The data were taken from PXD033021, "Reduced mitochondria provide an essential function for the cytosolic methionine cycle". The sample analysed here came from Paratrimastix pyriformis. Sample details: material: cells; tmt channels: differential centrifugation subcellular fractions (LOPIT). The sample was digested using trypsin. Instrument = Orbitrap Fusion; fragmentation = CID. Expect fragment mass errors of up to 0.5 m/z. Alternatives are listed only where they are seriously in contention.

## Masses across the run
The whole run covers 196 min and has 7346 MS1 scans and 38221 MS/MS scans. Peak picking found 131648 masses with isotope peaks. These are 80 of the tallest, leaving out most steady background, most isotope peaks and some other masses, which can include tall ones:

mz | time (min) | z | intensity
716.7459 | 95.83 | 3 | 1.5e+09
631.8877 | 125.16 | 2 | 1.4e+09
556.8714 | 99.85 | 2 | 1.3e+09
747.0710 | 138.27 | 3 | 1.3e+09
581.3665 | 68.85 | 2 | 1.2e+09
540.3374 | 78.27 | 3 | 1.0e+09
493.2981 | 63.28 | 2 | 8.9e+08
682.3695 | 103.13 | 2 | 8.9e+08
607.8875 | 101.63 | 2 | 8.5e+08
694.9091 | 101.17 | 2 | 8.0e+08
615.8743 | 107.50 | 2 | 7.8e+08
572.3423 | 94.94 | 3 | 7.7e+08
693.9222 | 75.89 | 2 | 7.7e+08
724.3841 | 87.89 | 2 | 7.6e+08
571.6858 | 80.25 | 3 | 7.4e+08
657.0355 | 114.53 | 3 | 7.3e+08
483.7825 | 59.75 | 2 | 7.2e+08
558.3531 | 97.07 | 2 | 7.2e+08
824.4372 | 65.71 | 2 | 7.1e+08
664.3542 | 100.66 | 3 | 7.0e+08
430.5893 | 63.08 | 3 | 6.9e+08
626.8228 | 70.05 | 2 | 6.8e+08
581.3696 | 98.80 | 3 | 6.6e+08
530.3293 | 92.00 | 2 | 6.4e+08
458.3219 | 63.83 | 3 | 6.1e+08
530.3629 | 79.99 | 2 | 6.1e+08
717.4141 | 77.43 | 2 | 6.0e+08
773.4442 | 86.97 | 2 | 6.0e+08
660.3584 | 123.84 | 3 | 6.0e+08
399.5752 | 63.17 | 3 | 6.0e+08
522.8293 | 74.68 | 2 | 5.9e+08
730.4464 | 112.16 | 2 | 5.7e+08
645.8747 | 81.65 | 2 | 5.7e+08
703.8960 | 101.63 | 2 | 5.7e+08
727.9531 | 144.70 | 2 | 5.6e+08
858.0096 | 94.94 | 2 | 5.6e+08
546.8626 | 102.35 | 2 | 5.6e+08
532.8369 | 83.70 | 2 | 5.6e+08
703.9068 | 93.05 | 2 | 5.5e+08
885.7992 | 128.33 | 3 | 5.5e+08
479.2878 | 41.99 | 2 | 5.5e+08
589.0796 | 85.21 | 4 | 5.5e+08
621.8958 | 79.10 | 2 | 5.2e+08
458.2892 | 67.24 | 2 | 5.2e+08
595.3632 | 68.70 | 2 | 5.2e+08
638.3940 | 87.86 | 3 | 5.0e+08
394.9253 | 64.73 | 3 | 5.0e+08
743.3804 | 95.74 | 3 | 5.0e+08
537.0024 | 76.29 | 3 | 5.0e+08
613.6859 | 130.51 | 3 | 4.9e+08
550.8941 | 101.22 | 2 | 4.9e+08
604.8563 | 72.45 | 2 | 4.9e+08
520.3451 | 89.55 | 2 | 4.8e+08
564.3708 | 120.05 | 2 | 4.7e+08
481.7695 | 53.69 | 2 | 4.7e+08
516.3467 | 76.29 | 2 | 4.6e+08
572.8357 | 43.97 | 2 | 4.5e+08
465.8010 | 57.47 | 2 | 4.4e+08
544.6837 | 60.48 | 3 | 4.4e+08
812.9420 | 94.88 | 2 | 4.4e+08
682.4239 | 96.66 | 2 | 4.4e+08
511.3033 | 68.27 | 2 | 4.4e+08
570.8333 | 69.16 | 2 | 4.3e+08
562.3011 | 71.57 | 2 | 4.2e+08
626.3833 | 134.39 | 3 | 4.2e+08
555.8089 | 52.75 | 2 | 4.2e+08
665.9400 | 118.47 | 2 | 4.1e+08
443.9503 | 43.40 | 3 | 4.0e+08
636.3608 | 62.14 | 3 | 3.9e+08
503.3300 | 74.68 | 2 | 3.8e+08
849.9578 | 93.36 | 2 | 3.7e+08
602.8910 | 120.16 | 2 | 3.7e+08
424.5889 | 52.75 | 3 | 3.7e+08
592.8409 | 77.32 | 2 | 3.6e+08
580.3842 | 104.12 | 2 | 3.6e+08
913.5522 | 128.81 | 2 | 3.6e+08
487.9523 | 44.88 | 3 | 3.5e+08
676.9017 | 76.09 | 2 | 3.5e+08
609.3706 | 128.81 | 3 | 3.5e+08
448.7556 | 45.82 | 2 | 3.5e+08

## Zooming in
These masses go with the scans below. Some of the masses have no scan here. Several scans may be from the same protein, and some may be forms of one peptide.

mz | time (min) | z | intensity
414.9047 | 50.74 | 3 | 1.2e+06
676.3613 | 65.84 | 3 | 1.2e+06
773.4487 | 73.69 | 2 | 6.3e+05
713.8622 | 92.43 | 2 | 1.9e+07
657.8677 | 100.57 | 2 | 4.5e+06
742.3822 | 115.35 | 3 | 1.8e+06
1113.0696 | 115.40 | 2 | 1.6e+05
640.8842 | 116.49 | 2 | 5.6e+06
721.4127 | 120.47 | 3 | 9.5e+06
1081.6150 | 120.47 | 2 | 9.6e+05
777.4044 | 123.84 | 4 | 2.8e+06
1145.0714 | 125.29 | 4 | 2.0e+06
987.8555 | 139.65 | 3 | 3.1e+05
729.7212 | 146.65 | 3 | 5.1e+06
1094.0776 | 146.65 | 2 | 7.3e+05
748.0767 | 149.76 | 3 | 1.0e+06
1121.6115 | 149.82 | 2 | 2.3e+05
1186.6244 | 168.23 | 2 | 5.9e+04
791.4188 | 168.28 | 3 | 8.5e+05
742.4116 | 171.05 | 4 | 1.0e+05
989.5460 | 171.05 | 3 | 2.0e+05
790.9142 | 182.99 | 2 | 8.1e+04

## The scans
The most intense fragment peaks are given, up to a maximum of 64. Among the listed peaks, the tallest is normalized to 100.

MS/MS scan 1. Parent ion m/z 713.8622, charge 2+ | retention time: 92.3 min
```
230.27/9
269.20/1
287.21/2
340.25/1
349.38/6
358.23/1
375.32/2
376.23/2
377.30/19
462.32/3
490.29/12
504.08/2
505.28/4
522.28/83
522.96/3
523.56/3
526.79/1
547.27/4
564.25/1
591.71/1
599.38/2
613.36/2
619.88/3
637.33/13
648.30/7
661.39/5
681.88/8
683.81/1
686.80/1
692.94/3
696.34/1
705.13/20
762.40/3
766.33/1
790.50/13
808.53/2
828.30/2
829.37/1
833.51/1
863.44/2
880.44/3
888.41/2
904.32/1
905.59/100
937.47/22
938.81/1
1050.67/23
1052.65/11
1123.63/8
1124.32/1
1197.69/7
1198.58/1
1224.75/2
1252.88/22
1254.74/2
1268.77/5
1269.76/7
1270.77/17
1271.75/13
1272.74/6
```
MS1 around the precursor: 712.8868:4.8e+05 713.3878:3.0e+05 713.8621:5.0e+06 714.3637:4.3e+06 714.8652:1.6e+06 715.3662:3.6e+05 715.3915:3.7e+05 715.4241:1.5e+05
Marked peaks: y4 522.28; y5 637.33; y7 880.44; y8 937.47; y9 1050.67; b1 377.30; b2 490.29; b3 547.27; b4 661.39; b5 790.50; b6 905.59; b7 1052.65; b8 1123.63; b9 1252.88; y4-17 505.28; y7-17 863.44; b6-17 888.41; a1 349.38; a2 462.32; a5 762.40; precursor-18^2 705.13
Peptide candidates: {"(+229.16)-FIGNEDFAER": "99%"}
Protein: Hsp70-Hsp90 organizing protein 2 (PAPYR_10873, A0ABQ8U510)

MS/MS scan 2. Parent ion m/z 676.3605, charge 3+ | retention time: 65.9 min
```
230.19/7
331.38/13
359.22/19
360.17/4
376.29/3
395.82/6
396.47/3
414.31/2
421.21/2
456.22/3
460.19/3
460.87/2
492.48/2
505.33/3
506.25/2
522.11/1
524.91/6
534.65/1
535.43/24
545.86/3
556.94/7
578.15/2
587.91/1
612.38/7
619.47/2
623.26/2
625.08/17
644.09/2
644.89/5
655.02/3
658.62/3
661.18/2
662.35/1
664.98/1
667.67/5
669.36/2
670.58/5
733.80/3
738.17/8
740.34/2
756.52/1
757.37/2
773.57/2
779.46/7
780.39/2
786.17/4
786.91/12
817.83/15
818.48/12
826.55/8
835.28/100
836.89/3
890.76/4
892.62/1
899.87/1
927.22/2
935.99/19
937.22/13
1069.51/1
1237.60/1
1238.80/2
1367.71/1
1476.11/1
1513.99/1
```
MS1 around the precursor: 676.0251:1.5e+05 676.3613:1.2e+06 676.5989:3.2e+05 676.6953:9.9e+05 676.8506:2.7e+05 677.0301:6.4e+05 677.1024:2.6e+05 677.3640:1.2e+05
Marked peaks: y1 376.29; y2 505.33; y4^2 395.82; y8^2 625.08; y10^2 738.17; y12^2 835.28; b1 359.22; b2 456.22; b5 779.46; b9 1237.60; b12^2 826.55; b3-18 535.43; b8-18^2 545.86; y3^2 or a1 331.38; b12-18^2 or b12-17^2 817.83; precursor-18^3 670.58; b1 13C 360.17; b5 13C 780.39
Peptide candidates: {"(+229.16)-EPPPELSEEEREK(+229.16)": "99%"}
Protein: Hsp70-Hsp90 organizing protein 2 (PAPYR_10873, A0ABQ8U510)

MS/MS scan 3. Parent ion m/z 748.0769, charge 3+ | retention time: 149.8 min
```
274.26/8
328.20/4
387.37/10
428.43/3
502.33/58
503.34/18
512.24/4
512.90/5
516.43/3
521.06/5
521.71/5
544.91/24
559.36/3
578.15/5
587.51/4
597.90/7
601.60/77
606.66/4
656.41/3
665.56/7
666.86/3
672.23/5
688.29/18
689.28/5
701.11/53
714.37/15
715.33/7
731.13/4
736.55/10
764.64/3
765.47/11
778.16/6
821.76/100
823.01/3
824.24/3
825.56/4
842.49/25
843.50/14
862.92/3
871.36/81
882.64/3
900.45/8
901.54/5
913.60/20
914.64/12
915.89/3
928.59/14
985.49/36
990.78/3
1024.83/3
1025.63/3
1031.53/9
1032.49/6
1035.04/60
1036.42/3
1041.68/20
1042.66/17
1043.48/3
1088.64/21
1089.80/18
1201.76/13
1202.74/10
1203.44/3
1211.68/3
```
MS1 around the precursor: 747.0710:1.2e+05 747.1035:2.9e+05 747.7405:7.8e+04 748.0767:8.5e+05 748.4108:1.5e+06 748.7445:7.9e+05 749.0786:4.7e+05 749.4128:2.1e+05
Marked peaks: y2 274.26; y3 387.37; y4 502.33; y6 714.37; y8 913.60; y9 1041.68; y10^2 578.15; y11 1211.68; y11^2 606.66; y12^2 672.23; y14^2 778.16; b2 428.43; b3 559.36; b4 688.29; b6 900.45; b7 1031.53; b8 1088.64; b8^2 544.91; b9 1201.76; b10^2 665.56; b11^2 701.11; b13^2 821.76; b14^2 871.36; b15^2 928.59; b16^2 985.49; b17^2 1035.04; y7-17 825.56; b9^2 or y5 601.60; y7 or y15^2 842.49; y4 13C 503.34; b4 13C 689.28; y6 13C 715.33; b6 13C 901.54; y8 13C 914.64; b7 13C 1032.49; b8 13C 1089.80; b9 13C 1202.74
Peptide candidates: {"(+229.16)-VVMEPDMGIQAQLVDIVR": "99%"}
Protein: Suppressor of Mek1 (PAPYR_10055, A0ABQ8U9P0)

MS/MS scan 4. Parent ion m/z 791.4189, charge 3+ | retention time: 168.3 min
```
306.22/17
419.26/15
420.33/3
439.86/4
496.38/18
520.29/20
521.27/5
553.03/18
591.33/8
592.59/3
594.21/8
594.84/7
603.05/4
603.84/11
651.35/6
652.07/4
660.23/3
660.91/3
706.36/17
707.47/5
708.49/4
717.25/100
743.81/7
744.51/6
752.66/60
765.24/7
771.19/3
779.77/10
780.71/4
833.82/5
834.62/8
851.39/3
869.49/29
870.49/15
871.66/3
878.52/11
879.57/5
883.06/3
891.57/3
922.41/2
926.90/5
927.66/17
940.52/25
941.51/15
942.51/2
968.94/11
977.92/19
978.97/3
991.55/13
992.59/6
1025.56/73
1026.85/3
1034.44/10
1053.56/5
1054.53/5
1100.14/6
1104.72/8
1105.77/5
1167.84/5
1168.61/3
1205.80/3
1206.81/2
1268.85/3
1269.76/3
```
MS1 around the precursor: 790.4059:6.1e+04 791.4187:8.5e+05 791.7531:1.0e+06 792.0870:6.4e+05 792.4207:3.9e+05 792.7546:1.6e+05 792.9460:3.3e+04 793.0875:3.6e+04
Marked peaks: y2 306.22; y3 419.26; y4 520.29; y5 591.33; y6 706.36; y7 869.49; y8 940.52; y9 1053.56; b6 878.52; b7 991.55; b7^2 496.38; b8 1104.72; b8^2 553.03; b9 1205.80; b11^2 717.25; b12^2 752.66; b14^2 891.57; b16^2 977.92; b17^2 1034.44; y7-18 851.39; y8-18 922.41; b10-18^2 651.35; y4 13C 521.27; y6 13C 707.47; y7 13C 870.49; b6 13C 879.57; y8 13C 941.51; b7 13C 992.59; b8 13C 1105.77; b9 13C 1206.81
Peptide candidates: {"(+229.16)-MSSTEILLTNLAYDATIMR": "99%"}
Protein: Suppressor of Mek1 (PAPYR_10055, A0ABQ8U9P0)

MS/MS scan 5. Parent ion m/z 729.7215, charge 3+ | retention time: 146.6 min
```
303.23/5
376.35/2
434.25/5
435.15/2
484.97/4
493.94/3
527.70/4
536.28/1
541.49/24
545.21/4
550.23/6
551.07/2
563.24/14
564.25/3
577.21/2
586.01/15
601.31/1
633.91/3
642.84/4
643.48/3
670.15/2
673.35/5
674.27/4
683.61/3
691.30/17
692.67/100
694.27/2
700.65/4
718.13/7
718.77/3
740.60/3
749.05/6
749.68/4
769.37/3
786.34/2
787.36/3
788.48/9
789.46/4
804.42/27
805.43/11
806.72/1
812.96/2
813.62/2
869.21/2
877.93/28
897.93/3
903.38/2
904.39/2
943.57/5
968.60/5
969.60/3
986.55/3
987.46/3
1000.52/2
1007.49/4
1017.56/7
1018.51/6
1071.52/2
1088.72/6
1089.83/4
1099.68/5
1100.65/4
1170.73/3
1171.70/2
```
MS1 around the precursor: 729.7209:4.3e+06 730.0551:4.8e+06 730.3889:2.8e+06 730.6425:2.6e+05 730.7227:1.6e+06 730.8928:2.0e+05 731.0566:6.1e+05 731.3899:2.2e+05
Marked peaks: y2 303.23; y3 434.25; y4 563.24; y5 691.30; y6 804.42; y8 1017.56; y9 1088.72; y12^2 700.65; b5 788.48; b7 986.55; b8 1099.68; b9 1170.73; b9^2 586.01; b11^2 692.67; b14^2 877.93; b7-18 968.60; b8-18^2 541.49; b10-18^2 633.91; y3 13C 435.15; y4 13C 564.25; b5 13C 789.46; y6 13C 805.43; y8 13C 1018.51; y9 13C 1089.83; b8 13C 1100.65; b9 13C 1171.70
Peptide candidates: {"(+229.16)-ALMQDPTIANVLQEMQR": "99%"}
Protein: Hsp70-Hsp90 organizing protein 2 (PAPYR_10873, A0ABQ8U510)

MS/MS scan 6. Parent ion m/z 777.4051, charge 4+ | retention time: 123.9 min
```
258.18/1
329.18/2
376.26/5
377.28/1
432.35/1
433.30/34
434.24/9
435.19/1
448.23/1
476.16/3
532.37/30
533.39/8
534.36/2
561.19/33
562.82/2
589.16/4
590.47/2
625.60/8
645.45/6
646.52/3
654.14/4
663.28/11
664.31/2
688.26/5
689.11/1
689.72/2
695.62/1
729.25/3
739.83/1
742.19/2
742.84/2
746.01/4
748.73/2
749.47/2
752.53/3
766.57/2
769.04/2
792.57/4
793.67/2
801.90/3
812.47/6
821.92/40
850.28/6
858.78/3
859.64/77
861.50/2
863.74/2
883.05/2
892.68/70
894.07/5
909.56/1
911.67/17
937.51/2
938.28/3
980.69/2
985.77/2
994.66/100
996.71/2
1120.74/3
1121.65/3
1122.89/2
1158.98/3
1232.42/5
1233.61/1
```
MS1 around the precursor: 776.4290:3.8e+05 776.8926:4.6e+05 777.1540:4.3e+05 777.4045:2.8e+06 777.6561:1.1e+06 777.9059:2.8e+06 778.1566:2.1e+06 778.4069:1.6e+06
Marked peaks: y1 376.26; y2 433.30; y3 532.37; y4 645.45; y5 792.57; y8 1120.74; y8^2 561.19; b15^3 625.60; b16^3 663.28; y1 13C 377.28; y2 13C 434.24; y3 13C 533.39; y4 13C 646.52; y5 13C 793.67
Peptide candidates: {"(+229.16)-GQVHADYFHAFGQEGIPC(+57.02)AFIVGK(+229.16)": "99%"}
Protein: Hsp70-Hsp90 organizing protein 2 (PAPYR_10873, A0ABQ8U510)

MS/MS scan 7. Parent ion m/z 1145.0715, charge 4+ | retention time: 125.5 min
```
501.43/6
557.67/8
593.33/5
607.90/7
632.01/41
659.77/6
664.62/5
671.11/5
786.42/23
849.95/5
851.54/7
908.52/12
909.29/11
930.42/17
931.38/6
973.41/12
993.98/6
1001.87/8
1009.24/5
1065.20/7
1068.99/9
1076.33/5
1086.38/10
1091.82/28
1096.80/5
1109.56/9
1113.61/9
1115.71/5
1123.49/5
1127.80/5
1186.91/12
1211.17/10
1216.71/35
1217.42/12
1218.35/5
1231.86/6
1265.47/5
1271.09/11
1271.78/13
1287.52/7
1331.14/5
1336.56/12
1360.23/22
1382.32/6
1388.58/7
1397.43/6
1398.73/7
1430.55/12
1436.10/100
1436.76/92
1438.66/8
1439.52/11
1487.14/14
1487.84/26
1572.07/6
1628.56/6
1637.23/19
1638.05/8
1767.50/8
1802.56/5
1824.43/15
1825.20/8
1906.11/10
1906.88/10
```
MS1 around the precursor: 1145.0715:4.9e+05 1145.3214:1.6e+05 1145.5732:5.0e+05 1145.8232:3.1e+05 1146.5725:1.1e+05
Marked peaks: y8 930.42; b6^2 501.43; b12 1572.07; b12^2 786.42; b14^2 908.52; b19^2 1186.91; b24^2 1487.14; b27^2 1637.23; b27^3 1091.82; b30^3 1216.71; b36^3 1436.10; y11-17 1287.52; b15^2 or a6 973.41
Peptide candidates: {"(+229.16)-RYPQVQIVGVSDEDEATVRPFVEQQGDQMDYPVAIDPR isolated at M+1": "60%", "(+229.16)-RYPQVQ(+0.98)IVGVSDEDEATVRPFVEQQGDQMDYPVAIDPR": "10%", "(+229.16)-RYPQ(+0.98)VQIVGVSDEDEATVRPFVEQQGDQMDYPVAIDPR": "5%", "(+229.16)-RYPQVQIVGVSDEDEATVRPFVEQ(+0.98)QGDQMDYPVAIDPR": "5%"}
Protein: Hsp70-Hsp90 organizing protein 2 (PAPYR_10873, A0ABQ8U510), if the peptide is right

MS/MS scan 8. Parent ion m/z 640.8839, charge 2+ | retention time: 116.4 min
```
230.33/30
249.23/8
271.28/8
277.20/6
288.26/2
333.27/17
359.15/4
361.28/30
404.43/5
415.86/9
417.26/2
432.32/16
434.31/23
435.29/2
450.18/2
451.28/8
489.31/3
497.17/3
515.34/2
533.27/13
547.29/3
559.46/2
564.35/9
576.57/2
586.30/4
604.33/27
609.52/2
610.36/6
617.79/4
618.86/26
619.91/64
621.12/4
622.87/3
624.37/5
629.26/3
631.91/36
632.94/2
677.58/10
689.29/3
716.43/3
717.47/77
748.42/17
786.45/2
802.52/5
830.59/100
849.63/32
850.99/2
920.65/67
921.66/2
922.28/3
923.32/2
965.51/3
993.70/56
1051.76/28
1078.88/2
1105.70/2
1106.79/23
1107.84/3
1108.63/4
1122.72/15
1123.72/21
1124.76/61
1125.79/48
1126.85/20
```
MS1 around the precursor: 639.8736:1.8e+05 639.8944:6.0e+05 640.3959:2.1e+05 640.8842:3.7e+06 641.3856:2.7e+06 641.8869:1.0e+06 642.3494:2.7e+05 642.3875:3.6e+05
Marked peaks: y2 288.26; y3 451.28; y4 564.35; y5 677.58; y6 748.42; y7 849.63; y8 920.65; b1 361.28; b2 432.32; b3 533.27; b4 604.33; b5 717.47; b6 830.59; b7 993.70; b8 1106.79; y2-17 271.28; y3-17 434.31; y4-17 547.29; b3-18 515.34; b4-18 586.30; a1 333.27; a2 404.43; a6 802.52; precursor-18^2 631.91; y3-17 13C 435.29; y8 13C 921.66; b8 13C 1107.84
Peptide candidates: {"(+229.16)-MATALIYLR": "99%"}
Protein: Hsp70-Hsp90 organizing protein 2 (PAPYR_10873, A0ABQ8U510)

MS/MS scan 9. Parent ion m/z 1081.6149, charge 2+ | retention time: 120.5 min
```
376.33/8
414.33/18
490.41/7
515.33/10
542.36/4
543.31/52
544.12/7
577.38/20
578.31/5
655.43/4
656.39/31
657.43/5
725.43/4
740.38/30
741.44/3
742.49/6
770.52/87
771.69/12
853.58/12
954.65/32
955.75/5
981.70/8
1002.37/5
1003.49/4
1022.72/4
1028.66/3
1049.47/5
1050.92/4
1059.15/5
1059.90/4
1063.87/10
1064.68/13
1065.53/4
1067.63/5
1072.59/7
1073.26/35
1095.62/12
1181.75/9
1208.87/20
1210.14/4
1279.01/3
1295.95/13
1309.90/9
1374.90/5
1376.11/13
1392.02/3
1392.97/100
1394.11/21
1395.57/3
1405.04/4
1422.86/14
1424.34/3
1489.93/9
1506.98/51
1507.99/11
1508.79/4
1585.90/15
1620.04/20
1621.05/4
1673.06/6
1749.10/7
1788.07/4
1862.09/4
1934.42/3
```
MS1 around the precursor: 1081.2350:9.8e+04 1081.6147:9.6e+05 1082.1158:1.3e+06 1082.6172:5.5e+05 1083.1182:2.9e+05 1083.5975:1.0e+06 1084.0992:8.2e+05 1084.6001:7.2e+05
Marked peaks: y1 376.33; y2 490.41; y3 577.38; y4 740.38; y5 853.58; y6 954.65; y8 1181.75; y9 1295.95; y10 1392.97; y11 1506.98; y12 1620.04; y13 1749.10; y14 1862.09; b2 414.33; b3 543.31; b4 656.39; b5 770.52; b7 981.70; b8 1095.62; b9 1208.87; b10 1309.90; b11 1422.86; b12 1585.90; b13 1673.06; y10-18 1374.90; y11-17 1489.93; a3 515.33; a5 742.49; precursor-18^2 1072.59; b3 13C 544.12; y3 13C 578.31; b4 13C 657.43; y4 13C 741.44; b5 13C 771.69; y6 13C 955.75; y10 13C 1394.11; y11 13C 1507.99; y12 13C 1621.05
Peptide candidates: {"(+229.16)-ALEINPNNITLYSNK(+229.16)": "99%"}
Protein: Hsp70-Hsp90 organizing protein 2 (PAPYR_10873, A0ABQ8U510)

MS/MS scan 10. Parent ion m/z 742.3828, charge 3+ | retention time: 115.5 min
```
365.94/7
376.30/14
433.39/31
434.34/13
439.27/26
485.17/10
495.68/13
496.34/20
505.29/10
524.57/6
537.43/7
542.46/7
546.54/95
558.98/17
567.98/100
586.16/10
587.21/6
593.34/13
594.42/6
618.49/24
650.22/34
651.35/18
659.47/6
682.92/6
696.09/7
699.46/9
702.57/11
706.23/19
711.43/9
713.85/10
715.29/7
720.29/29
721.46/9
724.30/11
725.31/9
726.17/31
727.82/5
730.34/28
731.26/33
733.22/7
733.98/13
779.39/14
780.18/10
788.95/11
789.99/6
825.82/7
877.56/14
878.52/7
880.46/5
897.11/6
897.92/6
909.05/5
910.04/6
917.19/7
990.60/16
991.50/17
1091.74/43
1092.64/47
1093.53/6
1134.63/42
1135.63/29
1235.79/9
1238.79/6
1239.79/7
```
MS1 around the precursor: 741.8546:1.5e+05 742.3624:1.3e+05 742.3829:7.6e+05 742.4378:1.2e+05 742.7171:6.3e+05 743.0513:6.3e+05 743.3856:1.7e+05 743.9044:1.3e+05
Marked peaks: y1 376.30; y2 433.39; y3 593.34; y5 779.39; y8 1134.63; y8^2 567.98; y9^2 618.49; b3 505.29; b5 730.34; b6 877.56; b7 990.60; b8 1091.74; b8^2 546.54; b10^2 659.47; b11^2 724.30; y8-18^2 558.98; b8-18^2 537.43; y4 or b10-18^2 650.22; y3 13C 594.42; b6 13C 878.52; y8 13C 1135.63
Peptide candidates: {"(+229.16)-GFAPQFLTPEEEGC(+57.02)GK(+229.16)": "99%"}
Protein: non-specific serine/threonine protein kinase (PAPYR_11773, A0ABQ8U336)

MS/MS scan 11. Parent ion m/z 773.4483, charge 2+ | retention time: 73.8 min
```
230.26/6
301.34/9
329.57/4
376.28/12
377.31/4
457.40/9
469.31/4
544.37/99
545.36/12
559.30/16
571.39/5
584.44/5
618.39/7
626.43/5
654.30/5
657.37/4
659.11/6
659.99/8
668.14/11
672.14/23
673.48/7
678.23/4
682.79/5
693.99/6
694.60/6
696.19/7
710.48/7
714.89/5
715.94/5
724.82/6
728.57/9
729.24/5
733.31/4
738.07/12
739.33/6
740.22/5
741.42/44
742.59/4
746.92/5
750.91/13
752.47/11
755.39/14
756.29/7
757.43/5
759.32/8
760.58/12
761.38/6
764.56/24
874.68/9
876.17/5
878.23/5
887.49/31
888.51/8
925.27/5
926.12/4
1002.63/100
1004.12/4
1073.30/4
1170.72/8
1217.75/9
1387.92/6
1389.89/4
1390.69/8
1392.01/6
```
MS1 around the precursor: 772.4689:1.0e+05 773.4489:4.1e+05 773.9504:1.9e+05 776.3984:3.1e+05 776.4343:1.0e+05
Marked peaks: y1 376.28; y3 544.37; y6 874.68; y9 1217.75; b3 559.30; b4 672.14; b5 759.32; b6 887.49; b7 1002.63; b9 1170.72; b4-18 654.30; b5-18 741.42; a1 301.34; precursor-18^2 764.56; y1 13C 377.31; y3 13C 545.36; b5-18 13C 742.59; b6 13C 888.51
Peptide candidates: {"(+229.16)-VTEISQDPAK(+229.16)": "99%"}
Protein: Hsp70-Hsp90 organizing protein 2 (PAPYR_10873, A0ABQ8U510)

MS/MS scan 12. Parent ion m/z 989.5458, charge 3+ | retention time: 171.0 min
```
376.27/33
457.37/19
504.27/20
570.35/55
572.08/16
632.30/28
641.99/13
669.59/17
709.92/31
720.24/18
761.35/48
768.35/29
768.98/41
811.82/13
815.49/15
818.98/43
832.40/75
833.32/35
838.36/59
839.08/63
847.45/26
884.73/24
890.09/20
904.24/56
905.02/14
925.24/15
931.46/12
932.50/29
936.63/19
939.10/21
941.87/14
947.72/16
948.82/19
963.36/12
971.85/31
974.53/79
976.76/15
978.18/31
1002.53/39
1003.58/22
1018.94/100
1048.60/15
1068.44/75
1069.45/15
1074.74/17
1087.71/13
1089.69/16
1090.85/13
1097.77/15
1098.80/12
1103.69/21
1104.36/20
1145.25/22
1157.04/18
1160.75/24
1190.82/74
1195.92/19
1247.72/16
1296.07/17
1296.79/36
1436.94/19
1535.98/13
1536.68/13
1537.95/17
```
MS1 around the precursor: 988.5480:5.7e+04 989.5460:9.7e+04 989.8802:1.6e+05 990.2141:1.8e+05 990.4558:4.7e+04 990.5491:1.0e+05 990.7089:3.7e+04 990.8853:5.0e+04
Marked peaks: y1 376.27; y2 504.27; y3 632.30; y4 761.35; y5 832.40; y6 931.46; y7 1002.53; b12^2 768.35; b13^2 818.98; b14^2 847.45; b15^2 904.24; b16^2 947.72; b18^2 1018.94; b19^2 1068.44; b20^2 1103.69; b14-18^2 838.36; y14^2 or y5-17 815.49; b23^2 or y22-18^2 1296.07; y5 13C 833.32; y7 13C 1003.58
Peptide candidates: {"(+229.16)-GAVPEQIYYSVVTGLSAAVAEQQK(+229.16)": "99%"}
Protein: non-specific serine/threonine protein kinase (PAPYR_11773, A0ABQ8U336)

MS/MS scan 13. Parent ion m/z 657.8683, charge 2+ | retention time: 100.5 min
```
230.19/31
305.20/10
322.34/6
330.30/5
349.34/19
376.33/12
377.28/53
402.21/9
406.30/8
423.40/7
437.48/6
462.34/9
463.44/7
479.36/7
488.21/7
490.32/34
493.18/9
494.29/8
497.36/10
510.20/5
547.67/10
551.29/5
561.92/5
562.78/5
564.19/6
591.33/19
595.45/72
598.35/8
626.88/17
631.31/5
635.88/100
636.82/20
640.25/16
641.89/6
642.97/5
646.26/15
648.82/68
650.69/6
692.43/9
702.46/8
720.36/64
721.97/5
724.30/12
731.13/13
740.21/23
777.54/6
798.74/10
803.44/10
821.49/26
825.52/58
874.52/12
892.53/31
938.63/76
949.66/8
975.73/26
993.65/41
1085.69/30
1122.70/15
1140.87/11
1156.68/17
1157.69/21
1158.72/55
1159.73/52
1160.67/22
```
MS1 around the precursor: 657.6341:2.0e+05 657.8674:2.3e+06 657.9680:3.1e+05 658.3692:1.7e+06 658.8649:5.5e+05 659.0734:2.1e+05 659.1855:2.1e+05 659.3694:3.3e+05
Marked peaks: y2 322.34; y3 423.40; y5 595.45; y6 724.30; y7 825.52; y8 938.63; b1 377.28; b2 490.32; b3 591.33; b4 720.36; b5 821.49; b6 892.53; b7 993.65; b8 1140.87; y2-17 305.20; y3-17 406.30; b4-18 702.46; b5-18 803.44; b6-18 874.52; b8-18 1122.70; a1 349.34; a2 462.34; a4 692.43; precursor-18^2 648.82
Peptide candidates: {"(+229.16)-FLTETATFR": "99%"}
Protein: Suppressor of Mek1 (PAPYR_10055, A0ABQ8U9P0)

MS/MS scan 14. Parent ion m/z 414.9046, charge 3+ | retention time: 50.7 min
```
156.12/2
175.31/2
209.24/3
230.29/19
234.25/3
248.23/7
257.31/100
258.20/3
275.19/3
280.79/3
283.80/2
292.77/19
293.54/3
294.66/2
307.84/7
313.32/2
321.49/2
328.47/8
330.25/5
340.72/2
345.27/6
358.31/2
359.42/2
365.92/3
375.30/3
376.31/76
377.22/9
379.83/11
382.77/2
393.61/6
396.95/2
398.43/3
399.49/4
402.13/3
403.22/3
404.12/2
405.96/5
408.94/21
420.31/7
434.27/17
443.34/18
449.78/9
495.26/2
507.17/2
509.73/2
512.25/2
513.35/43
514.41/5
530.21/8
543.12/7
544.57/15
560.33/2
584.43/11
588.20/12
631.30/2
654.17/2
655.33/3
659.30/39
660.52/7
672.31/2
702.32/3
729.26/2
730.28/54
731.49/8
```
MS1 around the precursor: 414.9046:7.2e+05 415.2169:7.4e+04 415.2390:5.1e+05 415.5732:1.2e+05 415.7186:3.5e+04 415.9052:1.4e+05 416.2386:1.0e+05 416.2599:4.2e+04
Marked peaks: y1 376.31; y2 513.35; y2^2 257.31; y3 584.43; y3^2 292.77; y4 655.33; y6^2 449.78; b1 345.27; b2 402.13; b3 588.20; b4 659.30; b5 730.28; b6^2 434.27; a3 560.33; precursor-18^3 408.94; y1 13C 377.22; y2 13C 514.41
Peptide candidates: {"(+229.16)-DGWAAHK(+229.16)": "99%"}
Protein: non-specific serine/threonine protein kinase (PAPYR_11773, A0ABQ8U336)

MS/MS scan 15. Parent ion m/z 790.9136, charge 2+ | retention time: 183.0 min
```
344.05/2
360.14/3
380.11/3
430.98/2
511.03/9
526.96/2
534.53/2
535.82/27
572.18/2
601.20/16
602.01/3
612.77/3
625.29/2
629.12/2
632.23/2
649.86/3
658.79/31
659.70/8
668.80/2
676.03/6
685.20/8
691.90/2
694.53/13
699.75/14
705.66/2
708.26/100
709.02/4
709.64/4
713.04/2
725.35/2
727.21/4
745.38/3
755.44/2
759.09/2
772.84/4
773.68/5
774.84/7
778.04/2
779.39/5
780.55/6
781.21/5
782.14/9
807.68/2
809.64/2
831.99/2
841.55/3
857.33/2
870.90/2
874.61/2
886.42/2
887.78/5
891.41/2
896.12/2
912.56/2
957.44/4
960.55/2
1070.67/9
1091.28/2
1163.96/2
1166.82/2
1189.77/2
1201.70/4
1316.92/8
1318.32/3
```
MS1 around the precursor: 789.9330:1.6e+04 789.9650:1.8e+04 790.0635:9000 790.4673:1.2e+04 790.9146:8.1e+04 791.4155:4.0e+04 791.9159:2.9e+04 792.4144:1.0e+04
Marked peaks: y3 380.11; y4 511.03; b4 685.20; b6 886.42; b7 957.44; b8 1070.67; b9 1201.70
Peptide candidates: {"(+229.16)-DNLLNSALMDVF": "90%"}
Protein: Suppressor of Mek1 (PAPYR_10055, A0ABQ8U9P0)

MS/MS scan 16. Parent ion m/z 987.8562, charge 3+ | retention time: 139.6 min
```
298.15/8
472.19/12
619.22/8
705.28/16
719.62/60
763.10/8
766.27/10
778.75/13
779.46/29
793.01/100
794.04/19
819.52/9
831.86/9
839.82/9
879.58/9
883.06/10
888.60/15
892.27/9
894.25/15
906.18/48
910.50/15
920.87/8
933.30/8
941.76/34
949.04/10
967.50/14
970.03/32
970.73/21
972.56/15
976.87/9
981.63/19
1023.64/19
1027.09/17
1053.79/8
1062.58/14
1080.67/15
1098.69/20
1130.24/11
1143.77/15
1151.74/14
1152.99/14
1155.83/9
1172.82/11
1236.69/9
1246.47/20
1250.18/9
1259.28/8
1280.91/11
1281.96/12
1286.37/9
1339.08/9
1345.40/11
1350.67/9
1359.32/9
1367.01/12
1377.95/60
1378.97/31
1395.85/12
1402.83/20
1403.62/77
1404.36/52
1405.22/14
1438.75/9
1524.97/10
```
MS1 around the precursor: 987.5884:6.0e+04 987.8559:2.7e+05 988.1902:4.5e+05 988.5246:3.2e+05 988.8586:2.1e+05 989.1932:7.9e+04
Marked peaks: y8 910.50; y9 981.63; y11 1151.74; y13 1377.95; y14 1524.97; y14^2 763.10; y16^2 970.03; y18^2 1098.69; b7 1023.64; b9^2 719.62; b10^2 793.01; b12^2 906.18; b17^2 1143.77; y15^2 or b13^2 941.76; y10 or b8 1080.67; y13 13C 1378.97
Peptide candidates: {"(+229.16)-GNAFFQEGK(+229.16)FPEAVAAYTESLAR": "99%"}
Protein: Hsp70-Hsp90 organizing protein 2 (PAPYR_10873, A0ABQ8U510)

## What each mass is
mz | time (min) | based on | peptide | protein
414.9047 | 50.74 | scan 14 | (+229.16)-DGWAAHK(+229.16) | non-specific serine/threonine protein kinase (A0ABQ8U336)
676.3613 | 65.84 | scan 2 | (+229.16)-EPPPELSEEEREK(+229.16) | Hsp70-Hsp90 organizing protein 2 (A0ABQ8U510)
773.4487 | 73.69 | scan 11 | (+229.16)-VTEISQDPAK(+229.16) | Hsp70-Hsp90 organizing protein 2 (A0ABQ8U510)
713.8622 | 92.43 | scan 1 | (+229.16)-FIGNEDFAER | Hsp70-Hsp90 organizing protein 2 (A0ABQ8U510)
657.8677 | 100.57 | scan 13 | (+229.16)-FLTETATFR | Suppressor of Mek1 (A0ABQ8U9P0)
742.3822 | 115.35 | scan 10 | (+229.16)-GFAPQFLTPEEEGC(+57.02)GK(+229.16) | non-specific serine/threonine protein kinase (A0ABQ8U336)
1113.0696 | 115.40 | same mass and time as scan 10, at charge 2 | (+229.16)-GFAPQFLTPEEEGC(+57.02)GK(+229.16) | non-specific serine/threonine protein kinase (A0ABQ8U336)
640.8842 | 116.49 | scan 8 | (+229.16)-MATALIYLR | Hsp70-Hsp90 organizing protein 2 (A0ABQ8U510)
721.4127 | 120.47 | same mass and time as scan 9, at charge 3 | (+229.16)-ALEINPNNITLYSNK(+229.16) | Hsp70-Hsp90 organizing protein 2 (A0ABQ8U510)
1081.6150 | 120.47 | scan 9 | (+229.16)-ALEINPNNITLYSNK(+229.16) | Hsp70-Hsp90 organizing protein 2 (A0ABQ8U510)
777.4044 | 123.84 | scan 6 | (+229.16)-GQVHADYFHAFGQEGIPC(+57.02)AFIVGK(+229.16) | Hsp70-Hsp90 organizing protein 2 (A0ABQ8U510)
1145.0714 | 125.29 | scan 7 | (+229.16)-RYPQVQIVGVSDEDEATVRPFVEQQGDQMDYPVAIDPR isolated at M+1 (uncertain) | Hsp70-Hsp90 organizing protein 2 (A0ABQ8U510), if the peptide is right
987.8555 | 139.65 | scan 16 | (+229.16)-GNAFFQEGK(+229.16)FPEAVAAYTESLAR | Hsp70-Hsp90 organizing protein 2 (A0ABQ8U510)
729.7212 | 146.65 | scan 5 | (+229.16)-ALMQDPTIANVLQEMQR | Hsp70-Hsp90 organizing protein 2 (A0ABQ8U510)
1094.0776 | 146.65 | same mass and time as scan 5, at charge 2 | (+229.16)-ALMQDPTIANVLQEMQR | Hsp70-Hsp90 organizing protein 2 (A0ABQ8U510)
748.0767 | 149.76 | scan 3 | (+229.16)-VVMEPDMGIQAQLVDIVR | Suppressor of Mek1 (A0ABQ8U9P0)
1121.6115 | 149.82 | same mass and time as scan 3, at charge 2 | (+229.16)-VVMEPDMGIQAQLVDIVR | Suppressor of Mek1 (A0ABQ8U9P0)
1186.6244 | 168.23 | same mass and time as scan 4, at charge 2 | (+229.16)-MSSTEILLTNLAYDATIMR | Suppressor of Mek1 (A0ABQ8U9P0)
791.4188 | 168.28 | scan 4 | (+229.16)-MSSTEILLTNLAYDATIMR | Suppressor of Mek1 (A0ABQ8U9P0)
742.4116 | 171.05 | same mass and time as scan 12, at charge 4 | (+229.16)-GAVPEQIYYSVVTGLSAAVAEQQK(+229.16) | non-specific serine/threonine protein kinase (A0ABQ8U336)
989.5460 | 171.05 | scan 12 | (+229.16)-GAVPEQIYYSVVTGLSAAVAEQQK(+229.16) | non-specific serine/threonine protein kinase (A0ABQ8U336)
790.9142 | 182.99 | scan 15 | (+229.16)-DNLLNSALMDVF | Suppressor of Mek1 (A0ABQ8U9P0)

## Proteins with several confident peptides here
- Scans 1, 2, 5, 6, 8, 9, 11 and 16: 8 peptides of Hsp70-Hsp90 organizing protein 2 (PAPYR_10873, A0ABQ8U510). These scans cover residues 78-86, 247-270, 334-343, 437-459, 471-485, 599-621 and 732-748 of its 780 residues. Scan 7 may belong here too.
- Scans 3, 4, 13 and 15: 4 peptides of Suppressor of Mek1 (PAPYR_10055, A0ABQ8U9P0). These scans cover residues 539-547, 679-697, 716-733 and 868-879 of its 1116 residues.
- Scans 10, 12 and 14: 3 peptides of non-specific serine/threonine protein kinase (PAPYR_11773, A0ABQ8U336). These scans cover residues 254-260, 422-445 and 846-861 of its 984 residues.